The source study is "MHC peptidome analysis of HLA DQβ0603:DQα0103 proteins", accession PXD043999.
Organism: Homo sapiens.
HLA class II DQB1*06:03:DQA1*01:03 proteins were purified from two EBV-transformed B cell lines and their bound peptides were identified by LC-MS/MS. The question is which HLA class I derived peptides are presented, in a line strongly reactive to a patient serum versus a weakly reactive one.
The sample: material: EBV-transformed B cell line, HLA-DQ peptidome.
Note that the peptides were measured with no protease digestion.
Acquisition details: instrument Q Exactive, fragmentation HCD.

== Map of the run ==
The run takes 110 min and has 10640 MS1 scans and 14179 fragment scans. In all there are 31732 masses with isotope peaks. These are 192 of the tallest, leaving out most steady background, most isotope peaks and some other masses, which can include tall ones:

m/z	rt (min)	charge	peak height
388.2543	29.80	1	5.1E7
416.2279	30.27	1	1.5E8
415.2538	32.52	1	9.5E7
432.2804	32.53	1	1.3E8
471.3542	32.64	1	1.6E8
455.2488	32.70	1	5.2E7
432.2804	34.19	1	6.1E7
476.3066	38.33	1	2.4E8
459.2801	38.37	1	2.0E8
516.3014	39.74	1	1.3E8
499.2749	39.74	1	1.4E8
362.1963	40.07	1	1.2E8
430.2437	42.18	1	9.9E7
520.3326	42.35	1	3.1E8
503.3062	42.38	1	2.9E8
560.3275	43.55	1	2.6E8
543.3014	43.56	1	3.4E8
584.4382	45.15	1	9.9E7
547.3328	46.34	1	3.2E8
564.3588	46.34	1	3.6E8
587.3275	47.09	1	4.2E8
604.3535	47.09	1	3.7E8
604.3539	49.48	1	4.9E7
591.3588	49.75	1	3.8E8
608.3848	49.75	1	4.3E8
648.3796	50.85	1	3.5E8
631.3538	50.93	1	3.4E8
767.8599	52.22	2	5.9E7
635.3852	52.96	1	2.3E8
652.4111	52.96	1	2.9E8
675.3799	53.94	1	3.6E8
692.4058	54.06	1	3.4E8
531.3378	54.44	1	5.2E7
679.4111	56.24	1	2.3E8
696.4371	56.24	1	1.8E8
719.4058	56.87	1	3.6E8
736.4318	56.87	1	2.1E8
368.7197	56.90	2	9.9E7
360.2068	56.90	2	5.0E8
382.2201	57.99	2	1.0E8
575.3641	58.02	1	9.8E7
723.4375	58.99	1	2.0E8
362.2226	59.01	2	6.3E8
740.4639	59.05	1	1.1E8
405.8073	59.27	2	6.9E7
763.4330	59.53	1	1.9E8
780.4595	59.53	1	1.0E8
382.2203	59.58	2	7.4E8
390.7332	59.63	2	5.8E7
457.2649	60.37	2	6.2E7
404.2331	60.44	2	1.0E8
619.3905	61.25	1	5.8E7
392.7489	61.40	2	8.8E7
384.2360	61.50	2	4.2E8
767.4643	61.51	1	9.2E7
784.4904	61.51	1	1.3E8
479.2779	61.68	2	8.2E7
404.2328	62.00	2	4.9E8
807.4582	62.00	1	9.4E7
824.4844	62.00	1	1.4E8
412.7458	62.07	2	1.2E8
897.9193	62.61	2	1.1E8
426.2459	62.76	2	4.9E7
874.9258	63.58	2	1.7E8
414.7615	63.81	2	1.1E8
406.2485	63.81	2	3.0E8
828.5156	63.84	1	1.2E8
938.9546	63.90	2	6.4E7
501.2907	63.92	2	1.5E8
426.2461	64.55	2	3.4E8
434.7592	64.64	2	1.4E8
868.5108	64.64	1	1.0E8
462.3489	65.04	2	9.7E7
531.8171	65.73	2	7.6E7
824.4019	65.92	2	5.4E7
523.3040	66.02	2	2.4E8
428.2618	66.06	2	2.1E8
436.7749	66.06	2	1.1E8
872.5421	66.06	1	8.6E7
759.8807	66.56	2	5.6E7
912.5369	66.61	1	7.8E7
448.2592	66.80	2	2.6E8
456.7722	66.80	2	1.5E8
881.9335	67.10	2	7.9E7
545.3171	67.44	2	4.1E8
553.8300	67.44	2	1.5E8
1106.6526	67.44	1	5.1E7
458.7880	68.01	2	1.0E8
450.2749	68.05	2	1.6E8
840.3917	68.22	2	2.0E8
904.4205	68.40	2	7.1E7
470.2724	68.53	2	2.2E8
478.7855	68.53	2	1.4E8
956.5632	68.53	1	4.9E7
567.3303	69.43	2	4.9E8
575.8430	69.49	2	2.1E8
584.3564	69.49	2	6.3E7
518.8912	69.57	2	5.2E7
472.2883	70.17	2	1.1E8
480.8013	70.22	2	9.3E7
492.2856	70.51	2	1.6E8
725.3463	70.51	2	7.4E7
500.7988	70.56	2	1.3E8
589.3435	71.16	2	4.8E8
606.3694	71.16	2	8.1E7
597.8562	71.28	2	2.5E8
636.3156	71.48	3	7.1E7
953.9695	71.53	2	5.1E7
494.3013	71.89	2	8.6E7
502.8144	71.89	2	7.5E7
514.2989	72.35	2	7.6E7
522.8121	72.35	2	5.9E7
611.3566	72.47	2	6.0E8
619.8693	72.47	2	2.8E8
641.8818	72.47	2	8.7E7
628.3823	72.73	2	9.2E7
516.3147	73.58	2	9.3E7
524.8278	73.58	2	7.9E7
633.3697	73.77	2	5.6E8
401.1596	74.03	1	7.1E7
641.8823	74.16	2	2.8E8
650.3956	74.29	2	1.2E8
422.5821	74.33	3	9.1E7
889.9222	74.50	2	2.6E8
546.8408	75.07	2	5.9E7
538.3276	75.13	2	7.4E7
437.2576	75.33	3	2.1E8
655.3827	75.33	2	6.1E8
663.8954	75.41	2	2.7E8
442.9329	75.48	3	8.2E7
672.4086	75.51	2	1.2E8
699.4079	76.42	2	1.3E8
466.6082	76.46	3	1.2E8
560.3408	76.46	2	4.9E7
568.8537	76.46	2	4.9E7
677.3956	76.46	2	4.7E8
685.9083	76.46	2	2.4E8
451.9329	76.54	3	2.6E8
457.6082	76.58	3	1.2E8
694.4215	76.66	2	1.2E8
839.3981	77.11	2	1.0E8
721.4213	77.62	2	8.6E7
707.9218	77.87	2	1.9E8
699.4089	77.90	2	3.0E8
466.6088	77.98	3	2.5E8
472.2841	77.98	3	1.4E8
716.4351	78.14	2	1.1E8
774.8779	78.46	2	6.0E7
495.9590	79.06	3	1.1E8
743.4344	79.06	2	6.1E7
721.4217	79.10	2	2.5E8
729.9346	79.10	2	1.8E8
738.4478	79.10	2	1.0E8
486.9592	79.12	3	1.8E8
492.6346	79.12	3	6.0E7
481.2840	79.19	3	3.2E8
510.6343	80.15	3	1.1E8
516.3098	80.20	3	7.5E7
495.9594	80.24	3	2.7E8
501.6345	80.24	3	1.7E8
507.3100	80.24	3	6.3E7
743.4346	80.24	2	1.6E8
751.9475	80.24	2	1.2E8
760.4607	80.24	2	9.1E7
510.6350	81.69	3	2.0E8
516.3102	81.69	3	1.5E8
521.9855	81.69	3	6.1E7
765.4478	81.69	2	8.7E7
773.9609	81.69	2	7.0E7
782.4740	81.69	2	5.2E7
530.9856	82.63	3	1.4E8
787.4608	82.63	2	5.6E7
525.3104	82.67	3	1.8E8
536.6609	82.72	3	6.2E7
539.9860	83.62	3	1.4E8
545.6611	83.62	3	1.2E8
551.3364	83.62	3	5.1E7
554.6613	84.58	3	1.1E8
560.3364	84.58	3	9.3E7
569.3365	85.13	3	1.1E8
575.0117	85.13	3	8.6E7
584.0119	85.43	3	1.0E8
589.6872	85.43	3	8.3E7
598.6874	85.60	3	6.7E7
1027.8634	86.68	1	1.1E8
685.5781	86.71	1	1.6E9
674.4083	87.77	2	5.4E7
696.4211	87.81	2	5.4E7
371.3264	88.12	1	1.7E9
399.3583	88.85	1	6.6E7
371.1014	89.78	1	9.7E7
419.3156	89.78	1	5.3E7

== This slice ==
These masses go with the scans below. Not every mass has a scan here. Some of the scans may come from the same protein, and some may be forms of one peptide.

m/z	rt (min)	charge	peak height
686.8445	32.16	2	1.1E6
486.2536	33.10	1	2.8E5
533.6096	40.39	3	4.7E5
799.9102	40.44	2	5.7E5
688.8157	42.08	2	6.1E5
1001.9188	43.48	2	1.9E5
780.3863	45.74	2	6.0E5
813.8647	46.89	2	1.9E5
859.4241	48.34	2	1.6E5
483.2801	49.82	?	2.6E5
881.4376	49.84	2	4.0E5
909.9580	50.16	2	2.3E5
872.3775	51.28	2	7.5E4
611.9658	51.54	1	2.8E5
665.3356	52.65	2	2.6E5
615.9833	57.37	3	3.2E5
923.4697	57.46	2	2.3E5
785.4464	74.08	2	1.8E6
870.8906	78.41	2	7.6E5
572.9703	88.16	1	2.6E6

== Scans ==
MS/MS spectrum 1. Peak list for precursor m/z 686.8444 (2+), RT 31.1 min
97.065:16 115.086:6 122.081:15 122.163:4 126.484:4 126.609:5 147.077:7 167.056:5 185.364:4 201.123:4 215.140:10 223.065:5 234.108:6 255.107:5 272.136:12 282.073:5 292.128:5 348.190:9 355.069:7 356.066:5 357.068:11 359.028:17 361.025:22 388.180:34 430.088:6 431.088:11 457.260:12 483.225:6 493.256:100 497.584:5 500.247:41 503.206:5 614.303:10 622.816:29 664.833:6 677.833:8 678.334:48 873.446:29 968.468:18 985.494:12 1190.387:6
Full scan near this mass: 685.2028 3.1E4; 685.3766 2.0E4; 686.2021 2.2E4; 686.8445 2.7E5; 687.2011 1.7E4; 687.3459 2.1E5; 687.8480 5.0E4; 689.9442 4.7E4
Assignment: RDIDTLRDPGSQ
Confidence in the match: 99%
Labelled peaks: 147.077 -> y1, 215.140 -> int. TL, 234.108 -> y2, 255.107 -> b2-NH3, 272.136 -> b2, 388.180 -> y4, 483.225 -> b4-NH3, 493.256 -> b8++, 500.247 -> b4, 503.206 -> y5, 677.833 -> p-H2O++, 678.334 -> p-NH3++, 873.446 -> y8, 968.468 -> b8-NH3, 985.494 -> b8

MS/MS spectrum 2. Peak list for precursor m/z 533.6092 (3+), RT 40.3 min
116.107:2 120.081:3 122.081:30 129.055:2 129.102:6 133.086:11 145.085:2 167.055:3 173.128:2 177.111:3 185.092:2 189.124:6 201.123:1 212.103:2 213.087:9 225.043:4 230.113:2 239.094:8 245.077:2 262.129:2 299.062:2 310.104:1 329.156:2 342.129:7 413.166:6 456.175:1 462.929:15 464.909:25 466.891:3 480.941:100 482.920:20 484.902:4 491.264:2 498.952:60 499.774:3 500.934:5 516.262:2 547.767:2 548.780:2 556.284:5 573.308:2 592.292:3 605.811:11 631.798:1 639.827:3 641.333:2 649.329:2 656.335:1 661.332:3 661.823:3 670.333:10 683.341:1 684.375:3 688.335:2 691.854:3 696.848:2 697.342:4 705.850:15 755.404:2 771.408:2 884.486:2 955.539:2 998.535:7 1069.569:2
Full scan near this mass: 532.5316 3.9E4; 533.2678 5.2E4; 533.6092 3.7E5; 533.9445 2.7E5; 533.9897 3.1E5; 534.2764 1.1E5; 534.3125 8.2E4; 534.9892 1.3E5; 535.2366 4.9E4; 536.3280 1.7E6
Assignment: GRDLNKSINPDEAVA
Confidence in the match: 99%
Labelled peaks: 189.124 -> y2, 329.156 -> b3, 491.264 -> b9-NH3++, 499.774 -> b9++, 556.284 -> b5, 605.811 -> b11++, 661.332 -> b12-H2O++, 661.823 -> b12-NH3++, 670.333 -> b12++, 684.375 -> b6, 696.848 -> b13-H2O++, 697.342 -> b13-NH3++, 705.850 -> b13++, 771.408 -> b7, 884.486 -> b8, 998.535 -> b9

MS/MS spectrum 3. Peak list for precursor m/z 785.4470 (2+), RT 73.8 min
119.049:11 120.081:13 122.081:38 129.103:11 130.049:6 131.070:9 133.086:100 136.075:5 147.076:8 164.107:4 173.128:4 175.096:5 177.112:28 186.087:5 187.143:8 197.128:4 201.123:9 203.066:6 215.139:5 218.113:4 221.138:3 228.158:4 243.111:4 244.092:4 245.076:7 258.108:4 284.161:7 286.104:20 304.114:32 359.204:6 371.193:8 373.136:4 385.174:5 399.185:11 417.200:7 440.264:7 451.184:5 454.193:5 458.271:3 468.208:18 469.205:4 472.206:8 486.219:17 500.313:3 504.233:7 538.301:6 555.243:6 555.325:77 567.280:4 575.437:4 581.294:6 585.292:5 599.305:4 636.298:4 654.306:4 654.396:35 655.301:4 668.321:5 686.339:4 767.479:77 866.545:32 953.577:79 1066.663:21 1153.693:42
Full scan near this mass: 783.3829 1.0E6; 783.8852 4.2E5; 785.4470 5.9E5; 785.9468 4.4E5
Assignment: SDTISLSVIVPVSRP
Confidence in the match: 99%
Labelled peaks: 173.128 -> int. IS-CO, 187.143 -> int. TI-CO, 197.128 -> int. VP, 201.123 -> int. IS, 203.066 -> b2, 215.139 -> int. TI, 284.161 -> int. PVS, 286.104 -> b3-H2O, 304.114 -> b3, 359.204 -> y3, 399.185 -> b4-H2O, 417.200 -> b4, 440.264 -> y4-H2O, 458.271 -> y4, 486.219 -> b5-H2O, 504.233 -> b5, 538.301 -> y5-NH3, 555.325 -> y5, 599.305 -> b6-H2O, 654.396 -> y6, 686.339 -> b7-H2O, 767.479 -> y7, 866.545 -> y8, 953.577 -> y9, 1066.663 -> y10, 1153.693 -> y11

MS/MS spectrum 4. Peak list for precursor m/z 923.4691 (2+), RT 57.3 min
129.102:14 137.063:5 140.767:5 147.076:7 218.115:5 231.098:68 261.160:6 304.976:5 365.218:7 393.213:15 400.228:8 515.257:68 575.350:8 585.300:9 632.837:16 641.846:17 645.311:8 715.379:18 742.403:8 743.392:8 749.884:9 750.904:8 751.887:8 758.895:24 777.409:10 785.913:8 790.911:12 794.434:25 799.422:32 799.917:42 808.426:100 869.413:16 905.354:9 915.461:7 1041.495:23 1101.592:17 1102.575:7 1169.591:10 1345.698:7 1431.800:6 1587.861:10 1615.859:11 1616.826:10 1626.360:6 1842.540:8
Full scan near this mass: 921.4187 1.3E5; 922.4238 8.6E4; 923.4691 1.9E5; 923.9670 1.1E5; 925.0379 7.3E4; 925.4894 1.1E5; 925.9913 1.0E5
Assignment: DRKDPQETAKLFSVPD
Confidence in the match: 99%
Labelled peaks: 231.098 -> y2, 261.160 -> int. LF, 400.228 -> b3, 515.257 -> b4, 585.300 -> b10++, 632.837 -> b11-H2O++, 641.846 -> b11++, 715.379 -> b12++, 749.884 -> b13-H2O++, 758.895 -> b13++, 799.422 -> b14-H2O++, 799.917 -> b14-NH3++, 808.426 -> b14++, 869.413 -> b7, 1041.495 -> b9, 1169.591 -> b10, 1615.859 -> b14

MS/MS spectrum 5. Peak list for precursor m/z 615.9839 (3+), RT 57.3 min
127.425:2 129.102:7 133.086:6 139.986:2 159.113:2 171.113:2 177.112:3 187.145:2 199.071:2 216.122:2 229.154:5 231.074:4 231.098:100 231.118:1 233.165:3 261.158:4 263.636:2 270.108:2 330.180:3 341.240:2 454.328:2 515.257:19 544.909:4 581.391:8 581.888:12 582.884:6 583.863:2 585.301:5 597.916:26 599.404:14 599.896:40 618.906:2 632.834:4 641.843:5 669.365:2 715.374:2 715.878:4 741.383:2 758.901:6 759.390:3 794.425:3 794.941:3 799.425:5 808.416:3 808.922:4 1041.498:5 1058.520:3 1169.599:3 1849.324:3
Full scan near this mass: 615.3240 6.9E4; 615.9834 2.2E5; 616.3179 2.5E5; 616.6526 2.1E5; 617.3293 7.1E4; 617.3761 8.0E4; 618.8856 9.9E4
Same neutral mass as scan 4, in a different charge state and at about the same time. Shared peaks include that scan's b9, b10, b10++, b11++, b12++, b13++, b14++ and y2.
Assignment: DRKDPQETAKLFSVPD
Confidence in the match: 90%
Labelled peaks: 231.098 -> y2, 233.165 -> int. LF-CO, 261.158 -> int. LF, 515.257 -> b4, 585.301 -> b10++, 632.834 -> b11-H2O++, 641.843 -> b11++, 715.374 -> b12++, 758.901 -> b13++, 799.425 -> b14-H2O++, 808.416 -> b14++, 808.922 -> b14++ iso1, 1041.498 -> b9, 1169.599 -> b10

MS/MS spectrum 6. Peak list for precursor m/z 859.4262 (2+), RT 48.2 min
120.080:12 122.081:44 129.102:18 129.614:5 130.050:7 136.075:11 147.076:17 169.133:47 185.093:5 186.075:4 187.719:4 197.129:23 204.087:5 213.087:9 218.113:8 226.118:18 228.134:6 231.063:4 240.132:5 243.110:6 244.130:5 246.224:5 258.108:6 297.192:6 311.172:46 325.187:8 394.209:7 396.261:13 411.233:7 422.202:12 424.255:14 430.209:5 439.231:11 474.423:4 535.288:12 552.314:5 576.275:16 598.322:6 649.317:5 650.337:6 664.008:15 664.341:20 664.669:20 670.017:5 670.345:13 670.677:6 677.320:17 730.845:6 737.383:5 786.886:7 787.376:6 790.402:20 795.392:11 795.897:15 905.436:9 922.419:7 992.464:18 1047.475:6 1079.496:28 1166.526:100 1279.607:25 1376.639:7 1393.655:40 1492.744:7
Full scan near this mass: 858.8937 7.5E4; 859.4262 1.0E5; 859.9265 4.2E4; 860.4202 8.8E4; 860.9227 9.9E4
Assignment: GAPVNISSSDLTGRQDT
Confidence in the match: 90%
Labelled peaks: 169.133 -> int. PV-CO, 197.129 -> int. PV, 226.118 -> b3, 228.134 -> int. NI, 297.192 -> a4, 311.172 -> int. PVN, 325.187 -> b4, 411.233 -> a5, 422.202 -> b5-NH3, 424.255 -> int. PVNI, 439.231 -> b5, 535.288 -> b6-NH3, 552.314 -> b6, 576.275 -> y5, 598.322 -> int. PVNISS, 677.320 -> y6, 786.886 -> y15-NH3++, 790.402 -> y7, 795.392 -> y15++, 795.897 -> y15++ iso1, 905.436 -> y8, 992.464 -> y9, 1079.496 -> y10, 1166.526 -> y11, 1279.607 -> y12, 1376.639 -> y13-NH3, 1393.655 -> y13

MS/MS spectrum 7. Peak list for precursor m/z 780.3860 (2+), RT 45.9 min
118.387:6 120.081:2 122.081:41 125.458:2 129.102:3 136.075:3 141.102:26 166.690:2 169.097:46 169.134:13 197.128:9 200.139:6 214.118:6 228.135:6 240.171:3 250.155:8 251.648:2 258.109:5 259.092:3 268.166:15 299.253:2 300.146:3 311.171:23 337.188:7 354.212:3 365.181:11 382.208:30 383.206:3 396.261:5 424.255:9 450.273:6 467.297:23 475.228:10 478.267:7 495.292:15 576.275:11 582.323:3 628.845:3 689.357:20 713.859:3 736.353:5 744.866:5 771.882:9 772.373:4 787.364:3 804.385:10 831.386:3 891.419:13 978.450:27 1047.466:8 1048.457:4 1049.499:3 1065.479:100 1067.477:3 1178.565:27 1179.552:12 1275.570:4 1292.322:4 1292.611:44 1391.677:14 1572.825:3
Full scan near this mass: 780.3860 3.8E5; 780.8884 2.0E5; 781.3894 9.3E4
Assignment: APVNISSSDLTGRQD
Confidence in the match: 99%
Labelled peaks: 141.102 -> a2, 169.097 -> b2, 169.134 -> int. PV-CO, 197.128 -> int. PV, 200.139 -> int. NI-CO, 214.118 -> int. VN, 228.135 -> int. NI, 240.171 -> a3, 250.155 -> b3-H2O, 268.166 -> b3, 311.171 -> int. PVN, 354.212 -> a4, 365.181 -> b4-NH3, 382.208 -> b4, 424.255 -> int. PVNI, 467.297 -> a5, 475.228 -> y4, 478.267 -> b5-NH3, 495.292 -> b5, 576.275 -> y5, 582.323 -> b6, 689.357 -> y6, 736.353 -> y14-NH3++, 744.866 -> y14++, 787.364 -> y7-NH3, 804.385 -> y7, 891.419 -> y8, 978.450 -> y9, 1047.466 -> y10-H2O, 1048.457 -> y10-NH3, 1065.479 -> y10, 1178.565 -> y11, 1275.570 -> y12-NH3, 1292.611 -> y12, 1391.677 -> y13

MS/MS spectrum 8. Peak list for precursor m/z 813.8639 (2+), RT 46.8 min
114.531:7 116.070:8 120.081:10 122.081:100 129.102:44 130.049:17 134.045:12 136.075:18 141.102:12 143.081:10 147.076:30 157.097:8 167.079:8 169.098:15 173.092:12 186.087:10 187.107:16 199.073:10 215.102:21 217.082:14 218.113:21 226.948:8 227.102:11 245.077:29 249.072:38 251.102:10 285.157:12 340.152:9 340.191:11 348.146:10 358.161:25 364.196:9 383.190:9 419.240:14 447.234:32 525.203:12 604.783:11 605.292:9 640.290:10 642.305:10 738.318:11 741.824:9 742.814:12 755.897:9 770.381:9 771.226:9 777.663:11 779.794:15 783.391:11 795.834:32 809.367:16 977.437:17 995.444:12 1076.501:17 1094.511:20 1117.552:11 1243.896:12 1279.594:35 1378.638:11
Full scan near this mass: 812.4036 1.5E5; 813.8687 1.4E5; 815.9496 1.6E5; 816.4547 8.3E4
Assignment: EDLINSHADVNAVDD
Confidence in the match: 99%
Labelled peaks: 134.045 -> y1, 217.082 -> a2, 245.077 -> b2, 249.072 -> y2, 285.157 -> int. VNA, 340.152 -> b3-H2O, 348.146 -> y3, 358.161 -> b3, 604.783 -> b11++, 640.290 -> b12++, 809.367 -> b7, 977.437 -> b9-H2O, 995.444 -> b9, 1076.501 -> b10-H2O, 1094.511 -> b10, 1279.594 -> b12

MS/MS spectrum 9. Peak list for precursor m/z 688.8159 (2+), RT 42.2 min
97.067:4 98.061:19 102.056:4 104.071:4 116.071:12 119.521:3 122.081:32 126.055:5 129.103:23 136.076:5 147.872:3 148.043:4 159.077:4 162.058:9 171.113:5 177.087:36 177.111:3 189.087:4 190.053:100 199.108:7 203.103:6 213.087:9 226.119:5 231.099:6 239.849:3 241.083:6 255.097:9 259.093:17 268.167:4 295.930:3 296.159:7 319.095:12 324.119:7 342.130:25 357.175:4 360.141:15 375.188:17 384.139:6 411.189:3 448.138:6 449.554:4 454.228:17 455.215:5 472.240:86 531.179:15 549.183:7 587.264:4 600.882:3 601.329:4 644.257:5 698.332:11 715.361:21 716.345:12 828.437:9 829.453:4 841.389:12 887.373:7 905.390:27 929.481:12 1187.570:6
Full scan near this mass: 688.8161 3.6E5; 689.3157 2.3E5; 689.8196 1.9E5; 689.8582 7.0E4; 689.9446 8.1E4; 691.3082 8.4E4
Assignment: [Acetyl]-M[Oxidation]EETIKDPPTSA
Confidence in the match: 99%
Labelled peaks: 102.056 -> imm. E, 159.077 -> y2-H2O, 162.058 -> a1, 171.113 -> int. PT-CO, 177.087 -> y2, 189.087 -> int. TS, 190.053 -> b1, 199.108 -> int. PT, 203.103 -> int. ET-CO, 213.087 -> int. DP, 231.099 -> int. ET, 241.083 -> int. EE-H2O, 255.097 -> b2-CH4SO, 259.093 -> int. EE, 296.159 -> int. PPT, 319.095 -> b2, 342.130 -> int. EET-H2O, 357.175 -> y4-H2O, 360.141 -> int. EET, 375.188 -> y4, 384.139 -> b3-CH4SO, 411.189 -> int. DPPT, 448.138 -> b3, 454.228 -> y5-H2O, 472.240 -> y5, 531.179 -> b4-H2O, 549.183 -> b4, 587.264 -> y6, 644.257 -> b5-H2O, 698.332 -> y7-NH3, 715.361 -> y7, 828.437 -> y8, 841.389 -> b7-CH4SO, 887.373 -> b7-H2O, 905.390 -> b7, 929.481 -> y9, 1187.570 -> y11

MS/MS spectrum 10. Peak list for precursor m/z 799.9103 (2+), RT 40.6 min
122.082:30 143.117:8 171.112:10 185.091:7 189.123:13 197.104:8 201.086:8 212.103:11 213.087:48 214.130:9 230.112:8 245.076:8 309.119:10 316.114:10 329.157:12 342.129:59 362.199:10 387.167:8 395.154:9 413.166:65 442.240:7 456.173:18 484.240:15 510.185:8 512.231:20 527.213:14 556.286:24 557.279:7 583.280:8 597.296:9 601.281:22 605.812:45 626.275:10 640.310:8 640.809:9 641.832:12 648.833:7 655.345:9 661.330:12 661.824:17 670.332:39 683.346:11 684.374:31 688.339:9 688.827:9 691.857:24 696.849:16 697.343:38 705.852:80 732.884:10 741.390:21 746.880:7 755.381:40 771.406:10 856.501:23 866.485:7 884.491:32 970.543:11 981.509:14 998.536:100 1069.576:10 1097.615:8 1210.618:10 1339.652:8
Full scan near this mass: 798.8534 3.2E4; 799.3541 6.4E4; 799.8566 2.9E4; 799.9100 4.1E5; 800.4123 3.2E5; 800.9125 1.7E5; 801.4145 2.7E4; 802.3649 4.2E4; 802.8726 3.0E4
Same neutral mass as scan 2, in a different charge state and at about the same time. The peaks in common include that scan's b6, b7, b8, b9, b11++, b12++, b13++ and y2.
Assignment: GRDLNKSINPDEAVA
Confidence in the match: 99%
Labelled peaks: 171.112 -> y2-H2O, 185.091 -> int. PD-CO, 189.123 -> y2, 197.104 -> b2-NH3, 201.086 -> int. EA, 212.103 -> int. NP, 213.087 -> int. PD, 214.130 -> b2, 245.076 -> int. DE, 316.114 -> int. DEA, 329.157 -> b3, 342.129 -> int. PDE, 413.166 -> int. PDEA, 442.240 -> b4, 456.173 -> int. NPDE, 512.231 -> int. PDEAV, 556.286 -> b5, 597.296 -> b11-NH3++, 601.281 -> y6, 605.812 -> b11++, 661.330 -> b12-H2O++, 661.824 -> b12-NH3++, 670.332 -> b12++, 684.374 -> b6, 696.849 -> b13-H2O++, 697.343 -> b13-NH3++, 705.852 -> b13++, 746.880 -> b14-NH3++, 755.381 -> b14++, 771.406 -> b7, 856.501 -> a8, 866.485 -> b8-H2O, 884.491 -> b8, 970.543 -> a9, 981.509 -> b9-NH3, 998.536 -> b9, 1210.618 -> b11, 1339.652 -> b12

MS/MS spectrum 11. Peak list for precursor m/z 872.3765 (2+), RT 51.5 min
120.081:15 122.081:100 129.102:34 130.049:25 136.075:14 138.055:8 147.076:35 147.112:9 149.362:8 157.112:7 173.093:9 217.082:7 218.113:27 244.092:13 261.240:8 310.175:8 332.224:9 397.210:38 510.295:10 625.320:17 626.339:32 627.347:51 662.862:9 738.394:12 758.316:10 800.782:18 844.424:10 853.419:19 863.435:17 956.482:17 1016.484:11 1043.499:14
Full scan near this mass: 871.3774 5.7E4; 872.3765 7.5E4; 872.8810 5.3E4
Assignment: NDQDNNSSMIDISYK
Confidence in the match: 99%
Labelled peaks: 129.102 -> y1-H2O, 136.075 -> imm. Y, 147.112 -> y1, 310.175 -> y2, 397.210 -> y3, 510.295 -> y4, 625.320 -> y5, 738.394 -> y6, 956.482 -> y8, 1043.499 -> y9

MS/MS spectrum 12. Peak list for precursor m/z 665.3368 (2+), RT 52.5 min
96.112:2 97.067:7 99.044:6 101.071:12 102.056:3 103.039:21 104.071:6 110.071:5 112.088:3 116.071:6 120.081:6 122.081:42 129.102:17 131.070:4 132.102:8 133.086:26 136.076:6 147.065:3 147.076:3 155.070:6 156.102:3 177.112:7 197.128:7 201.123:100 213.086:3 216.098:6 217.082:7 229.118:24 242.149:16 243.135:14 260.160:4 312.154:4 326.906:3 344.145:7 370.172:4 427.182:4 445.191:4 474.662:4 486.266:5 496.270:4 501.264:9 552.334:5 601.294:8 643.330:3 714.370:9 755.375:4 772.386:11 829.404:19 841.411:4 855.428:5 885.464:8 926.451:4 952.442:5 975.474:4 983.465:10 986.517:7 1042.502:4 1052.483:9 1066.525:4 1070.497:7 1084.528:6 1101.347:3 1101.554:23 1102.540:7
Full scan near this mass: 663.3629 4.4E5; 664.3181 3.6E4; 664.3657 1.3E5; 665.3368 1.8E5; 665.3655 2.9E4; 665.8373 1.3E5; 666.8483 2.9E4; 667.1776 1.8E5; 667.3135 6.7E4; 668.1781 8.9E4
Assignment: DIDTLRDPGSQL
Confidence in the match: 99%
Labelled peaks: 101.071 -> imm. Q, 112.088 -> imm. R-NH3, 132.102 -> y1, 201.123 -> a2, 213.086 -> int. DP, 216.098 -> int. SQ, 217.082 -> int. DT, 229.118 -> b2, 242.149 -> y2-H2O, 243.135 -> y2-NH3, 260.160 -> y2, 344.145 -> b3, 370.172 -> int. PGSQ, 427.182 -> b4-H2O, 445.191 -> b4, 486.266 -> int. DTLR, 501.264 -> y5, 714.370 -> b6, 755.375 -> y7-NH3, 772.386 -> y7, 829.404 -> b7, 885.464 -> y8, 926.451 -> b8, 983.465 -> b9, 986.517 -> y9, 1052.483 -> b10-H2O, 1070.497 -> b10, 1084.528 -> y10-NH3, 1101.554 -> y10

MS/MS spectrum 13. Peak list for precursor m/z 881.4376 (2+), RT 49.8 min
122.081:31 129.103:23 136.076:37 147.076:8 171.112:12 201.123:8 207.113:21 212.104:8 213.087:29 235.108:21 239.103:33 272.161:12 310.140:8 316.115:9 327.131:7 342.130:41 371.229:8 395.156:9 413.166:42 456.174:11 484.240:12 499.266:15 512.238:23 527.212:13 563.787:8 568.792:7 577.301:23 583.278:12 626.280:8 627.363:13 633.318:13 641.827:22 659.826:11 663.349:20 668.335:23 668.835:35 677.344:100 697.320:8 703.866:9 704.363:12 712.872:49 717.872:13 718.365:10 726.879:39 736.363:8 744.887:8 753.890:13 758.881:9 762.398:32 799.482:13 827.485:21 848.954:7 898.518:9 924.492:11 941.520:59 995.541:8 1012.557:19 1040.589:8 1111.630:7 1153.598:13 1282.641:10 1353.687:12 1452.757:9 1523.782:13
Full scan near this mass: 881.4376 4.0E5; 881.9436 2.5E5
Assignment: RDLNKSINPDEAVAYG
Confidence in the match: 99%
Labelled peaks: 136.076 -> imm. Y, 171.112 -> int. AV, 201.123 -> int. SI, 207.113 -> int. AY-CO, 212.104 -> int. NP, 213.087 -> int. PD, 235.108 -> int. AY, 239.103 -> y2, 310.140 -> y3, 316.115 -> int. DEA, 327.131 -> int. NPD, 342.130 -> int. PDE, 413.166 -> int. PDEA, 456.174 -> int. NPDE, 499.266 -> b4, 512.238 -> int. PDEAV, 568.792 -> b10-NH3++, 577.301 -> b10++, 583.278 -> int. PDEAVA, 627.363 -> b5, 633.318 -> b11-NH3++, 641.827 -> b11++, 668.335 -> b12-H2O++, 668.835 -> b12-NH3++, 677.344 -> b12++, 717.872 -> b13-H2O++, 718.365 -> b13-NH3++, 726.879 -> b13++, 753.890 -> b14-NH3++, 762.398 -> b14++, 799.482 -> a7, 827.485 -> b7, 924.492 -> b8-NH3, 941.520 -> b8, 1153.598 -> b10, 1282.641 -> b11, 1353.687 -> b12, 1452.757 -> b13, 1523.782 -> b14

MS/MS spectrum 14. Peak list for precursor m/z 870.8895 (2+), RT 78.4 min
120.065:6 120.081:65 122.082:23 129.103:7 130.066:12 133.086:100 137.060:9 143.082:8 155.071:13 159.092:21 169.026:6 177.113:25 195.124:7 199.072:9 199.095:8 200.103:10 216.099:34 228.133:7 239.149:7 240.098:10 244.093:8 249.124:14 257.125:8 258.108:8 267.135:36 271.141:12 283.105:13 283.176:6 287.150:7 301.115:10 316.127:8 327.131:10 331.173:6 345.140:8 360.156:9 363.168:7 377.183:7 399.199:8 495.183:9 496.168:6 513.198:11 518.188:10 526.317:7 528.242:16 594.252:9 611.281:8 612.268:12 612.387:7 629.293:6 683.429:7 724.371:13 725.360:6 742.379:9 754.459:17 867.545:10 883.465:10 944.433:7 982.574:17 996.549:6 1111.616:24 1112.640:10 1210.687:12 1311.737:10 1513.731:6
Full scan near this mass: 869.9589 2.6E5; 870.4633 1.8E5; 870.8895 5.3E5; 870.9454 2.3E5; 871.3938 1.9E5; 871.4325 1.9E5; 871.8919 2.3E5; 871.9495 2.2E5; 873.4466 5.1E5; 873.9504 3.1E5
Assignment: AAQQETLSDWESQFT
Confidence in the match: 99%
Labelled peaks: 120.065 -> y1, 120.081 -> imm. F, 143.082 -> b2, 159.092 -> imm. W, 249.124 -> y2-H2O, 267.135 -> y2, 271.141 -> b3, 327.131 -> int. ESQ-H2O, 345.140 -> int. ESQ, 363.168 -> int. SQF, 377.183 -> y3-H2O, 399.199 -> b4, 518.188 -> int. SDWE, 528.242 -> b5, 611.281 -> b6-H2O, 612.268 -> b6-NH3, 629.293 -> b6, 724.371 -> b7-H2O, 742.379 -> b7, 944.433 -> b9

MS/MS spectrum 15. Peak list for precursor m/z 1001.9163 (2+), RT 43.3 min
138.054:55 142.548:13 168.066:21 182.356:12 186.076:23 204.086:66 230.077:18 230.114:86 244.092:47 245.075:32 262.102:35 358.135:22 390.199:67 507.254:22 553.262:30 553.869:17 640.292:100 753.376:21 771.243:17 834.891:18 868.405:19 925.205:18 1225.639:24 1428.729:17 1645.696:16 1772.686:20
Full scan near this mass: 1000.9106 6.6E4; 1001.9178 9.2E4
Assignment: NDQDNNSSM[Oxidation]IDISYKQD
Confidence in the match: 99%
Labelled peaks: 230.077 -> b2, 244.092 -> y2-H2O, 245.075 -> y2-NH3, 262.102 -> y2, 358.135 -> b3, 390.199 -> y3, 507.254 -> int. SYKQ, 553.262 -> y4, 640.292 -> y5, 753.376 -> y6, 868.405 -> y7, 1645.696 -> y14

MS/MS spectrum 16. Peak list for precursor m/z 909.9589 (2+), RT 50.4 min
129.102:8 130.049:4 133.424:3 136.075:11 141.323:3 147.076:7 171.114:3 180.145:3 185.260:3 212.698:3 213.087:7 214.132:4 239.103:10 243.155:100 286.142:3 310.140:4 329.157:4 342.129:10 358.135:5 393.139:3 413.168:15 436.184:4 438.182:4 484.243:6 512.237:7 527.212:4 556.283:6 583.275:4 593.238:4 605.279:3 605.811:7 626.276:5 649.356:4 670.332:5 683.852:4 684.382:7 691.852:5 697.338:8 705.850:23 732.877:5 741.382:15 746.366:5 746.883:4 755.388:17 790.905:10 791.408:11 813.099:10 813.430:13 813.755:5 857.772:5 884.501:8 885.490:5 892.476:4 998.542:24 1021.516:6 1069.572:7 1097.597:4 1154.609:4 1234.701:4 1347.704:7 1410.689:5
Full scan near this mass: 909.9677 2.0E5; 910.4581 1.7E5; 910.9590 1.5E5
Against scan 13, the neutral mass is about 57.04 Da heavier. The peaks in common include scan 13's y2 and y3. Moved by the same mass, divided by the ion's charge: that scan's b8 to 998.542 (b9 here), b10++ to 605.811 (b11++ here), b12++ to 705.850 (b13++ here), b13++ to 755.388 (b14++ here), b14++ to 790.905 (b15++ here).
Assignment: GRDLNKSINPDEAVAYG
Confidence in the match: 90%
Labelled peaks: 136.075 -> imm. Y, 214.132 -> b2, 239.103 -> y2, 310.140 -> y3, 329.157 -> b3, 342.129 -> int. PDE, 413.168 -> int. PDEA, 512.237 -> int. PDEAV, 556.283 -> b5, 583.275 -> int. PDEAVA, 605.811 -> b11++, 670.332 -> b12++, 684.382 -> b6, 697.338 -> b13-NH3++, 705.850 -> b13++, 746.883 -> b14-NH3++, 755.388 -> b14++, 790.905 -> b15++, 791.408 -> b15++ iso1, 884.501 -> b8, 998.542 -> b9, 1410.689 -> b13

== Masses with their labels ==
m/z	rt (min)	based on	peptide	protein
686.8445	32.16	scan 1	RDIDTLRDPGSQ	IGF2R
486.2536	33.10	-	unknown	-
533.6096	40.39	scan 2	GRDLNKSINPDEAVA	HSPA1A (or a close relative)
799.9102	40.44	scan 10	GRDLNKSINPDEAVA	HSPA1A (or a close relative)
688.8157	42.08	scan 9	[Acetyl]-M[Oxidation]EETIKDPPTSA	CALCOCO2
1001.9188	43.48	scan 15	NDQDNNSSM[Oxidation]IDISYKQD	VPS13C
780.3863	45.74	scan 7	APVNISSSDLTGRQD	CSNK1D
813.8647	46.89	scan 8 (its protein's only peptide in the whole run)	EDLINSHADVNAVDD	NOTCH1 (rests on one peptide)
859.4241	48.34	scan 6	GAPVNISSSDLTGRQDT	CSNK1D
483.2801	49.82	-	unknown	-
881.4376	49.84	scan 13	RDLNKSINPDEAVAYG	HSPA1A (or a close relative)
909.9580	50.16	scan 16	GRDLNKSINPDEAVAYG	HSPA1A (or a close relative)
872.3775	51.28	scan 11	NDQDNNSSMIDISYK	VPS13C
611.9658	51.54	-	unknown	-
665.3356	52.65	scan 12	DIDTLRDPGSQL	IGF2R
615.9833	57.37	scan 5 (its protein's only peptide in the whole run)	DRKDPQETAKLFSVPD	MVP (rests on one peptide)
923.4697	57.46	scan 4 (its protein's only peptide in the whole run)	DRKDPQETAKLFSVPD	MVP (rests on one peptide)
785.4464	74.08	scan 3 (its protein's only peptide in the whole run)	SDTISLSVIVPVSRP	FCRL5 (rests on one peptide)
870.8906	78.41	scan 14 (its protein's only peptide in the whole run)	AAQQETLSDWESQFT	PGRMC1 (rests on one peptide)
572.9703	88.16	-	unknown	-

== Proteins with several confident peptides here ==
- Scans 1 and 12: 2 peptides of Cation-independent mannose-6-phosphate receptor (IGF2R, P11717). These scans cover residues 213-225 of its 2491 residues.
- Scans 2, 10, 13 and 16: 3 peptides of Heat shock 70 kDa protein 1A (HSPA1A, P0DMV8). These scans cover residues 356-372 of its 641 residues. Each could also come from a close relative.
- Scans 6 and 7: 2 peptides of Casein kinase I isoform delta (CSNK1D, P48730). These scans cover residues 376-392 of its 415 residues.
- Scans 11 and 15: 2 peptides of Intermembrane lipid transfer protein VPS13C (VPS13C, Q709C8). These scans cover residues 2019-2035 of its 3753 residues.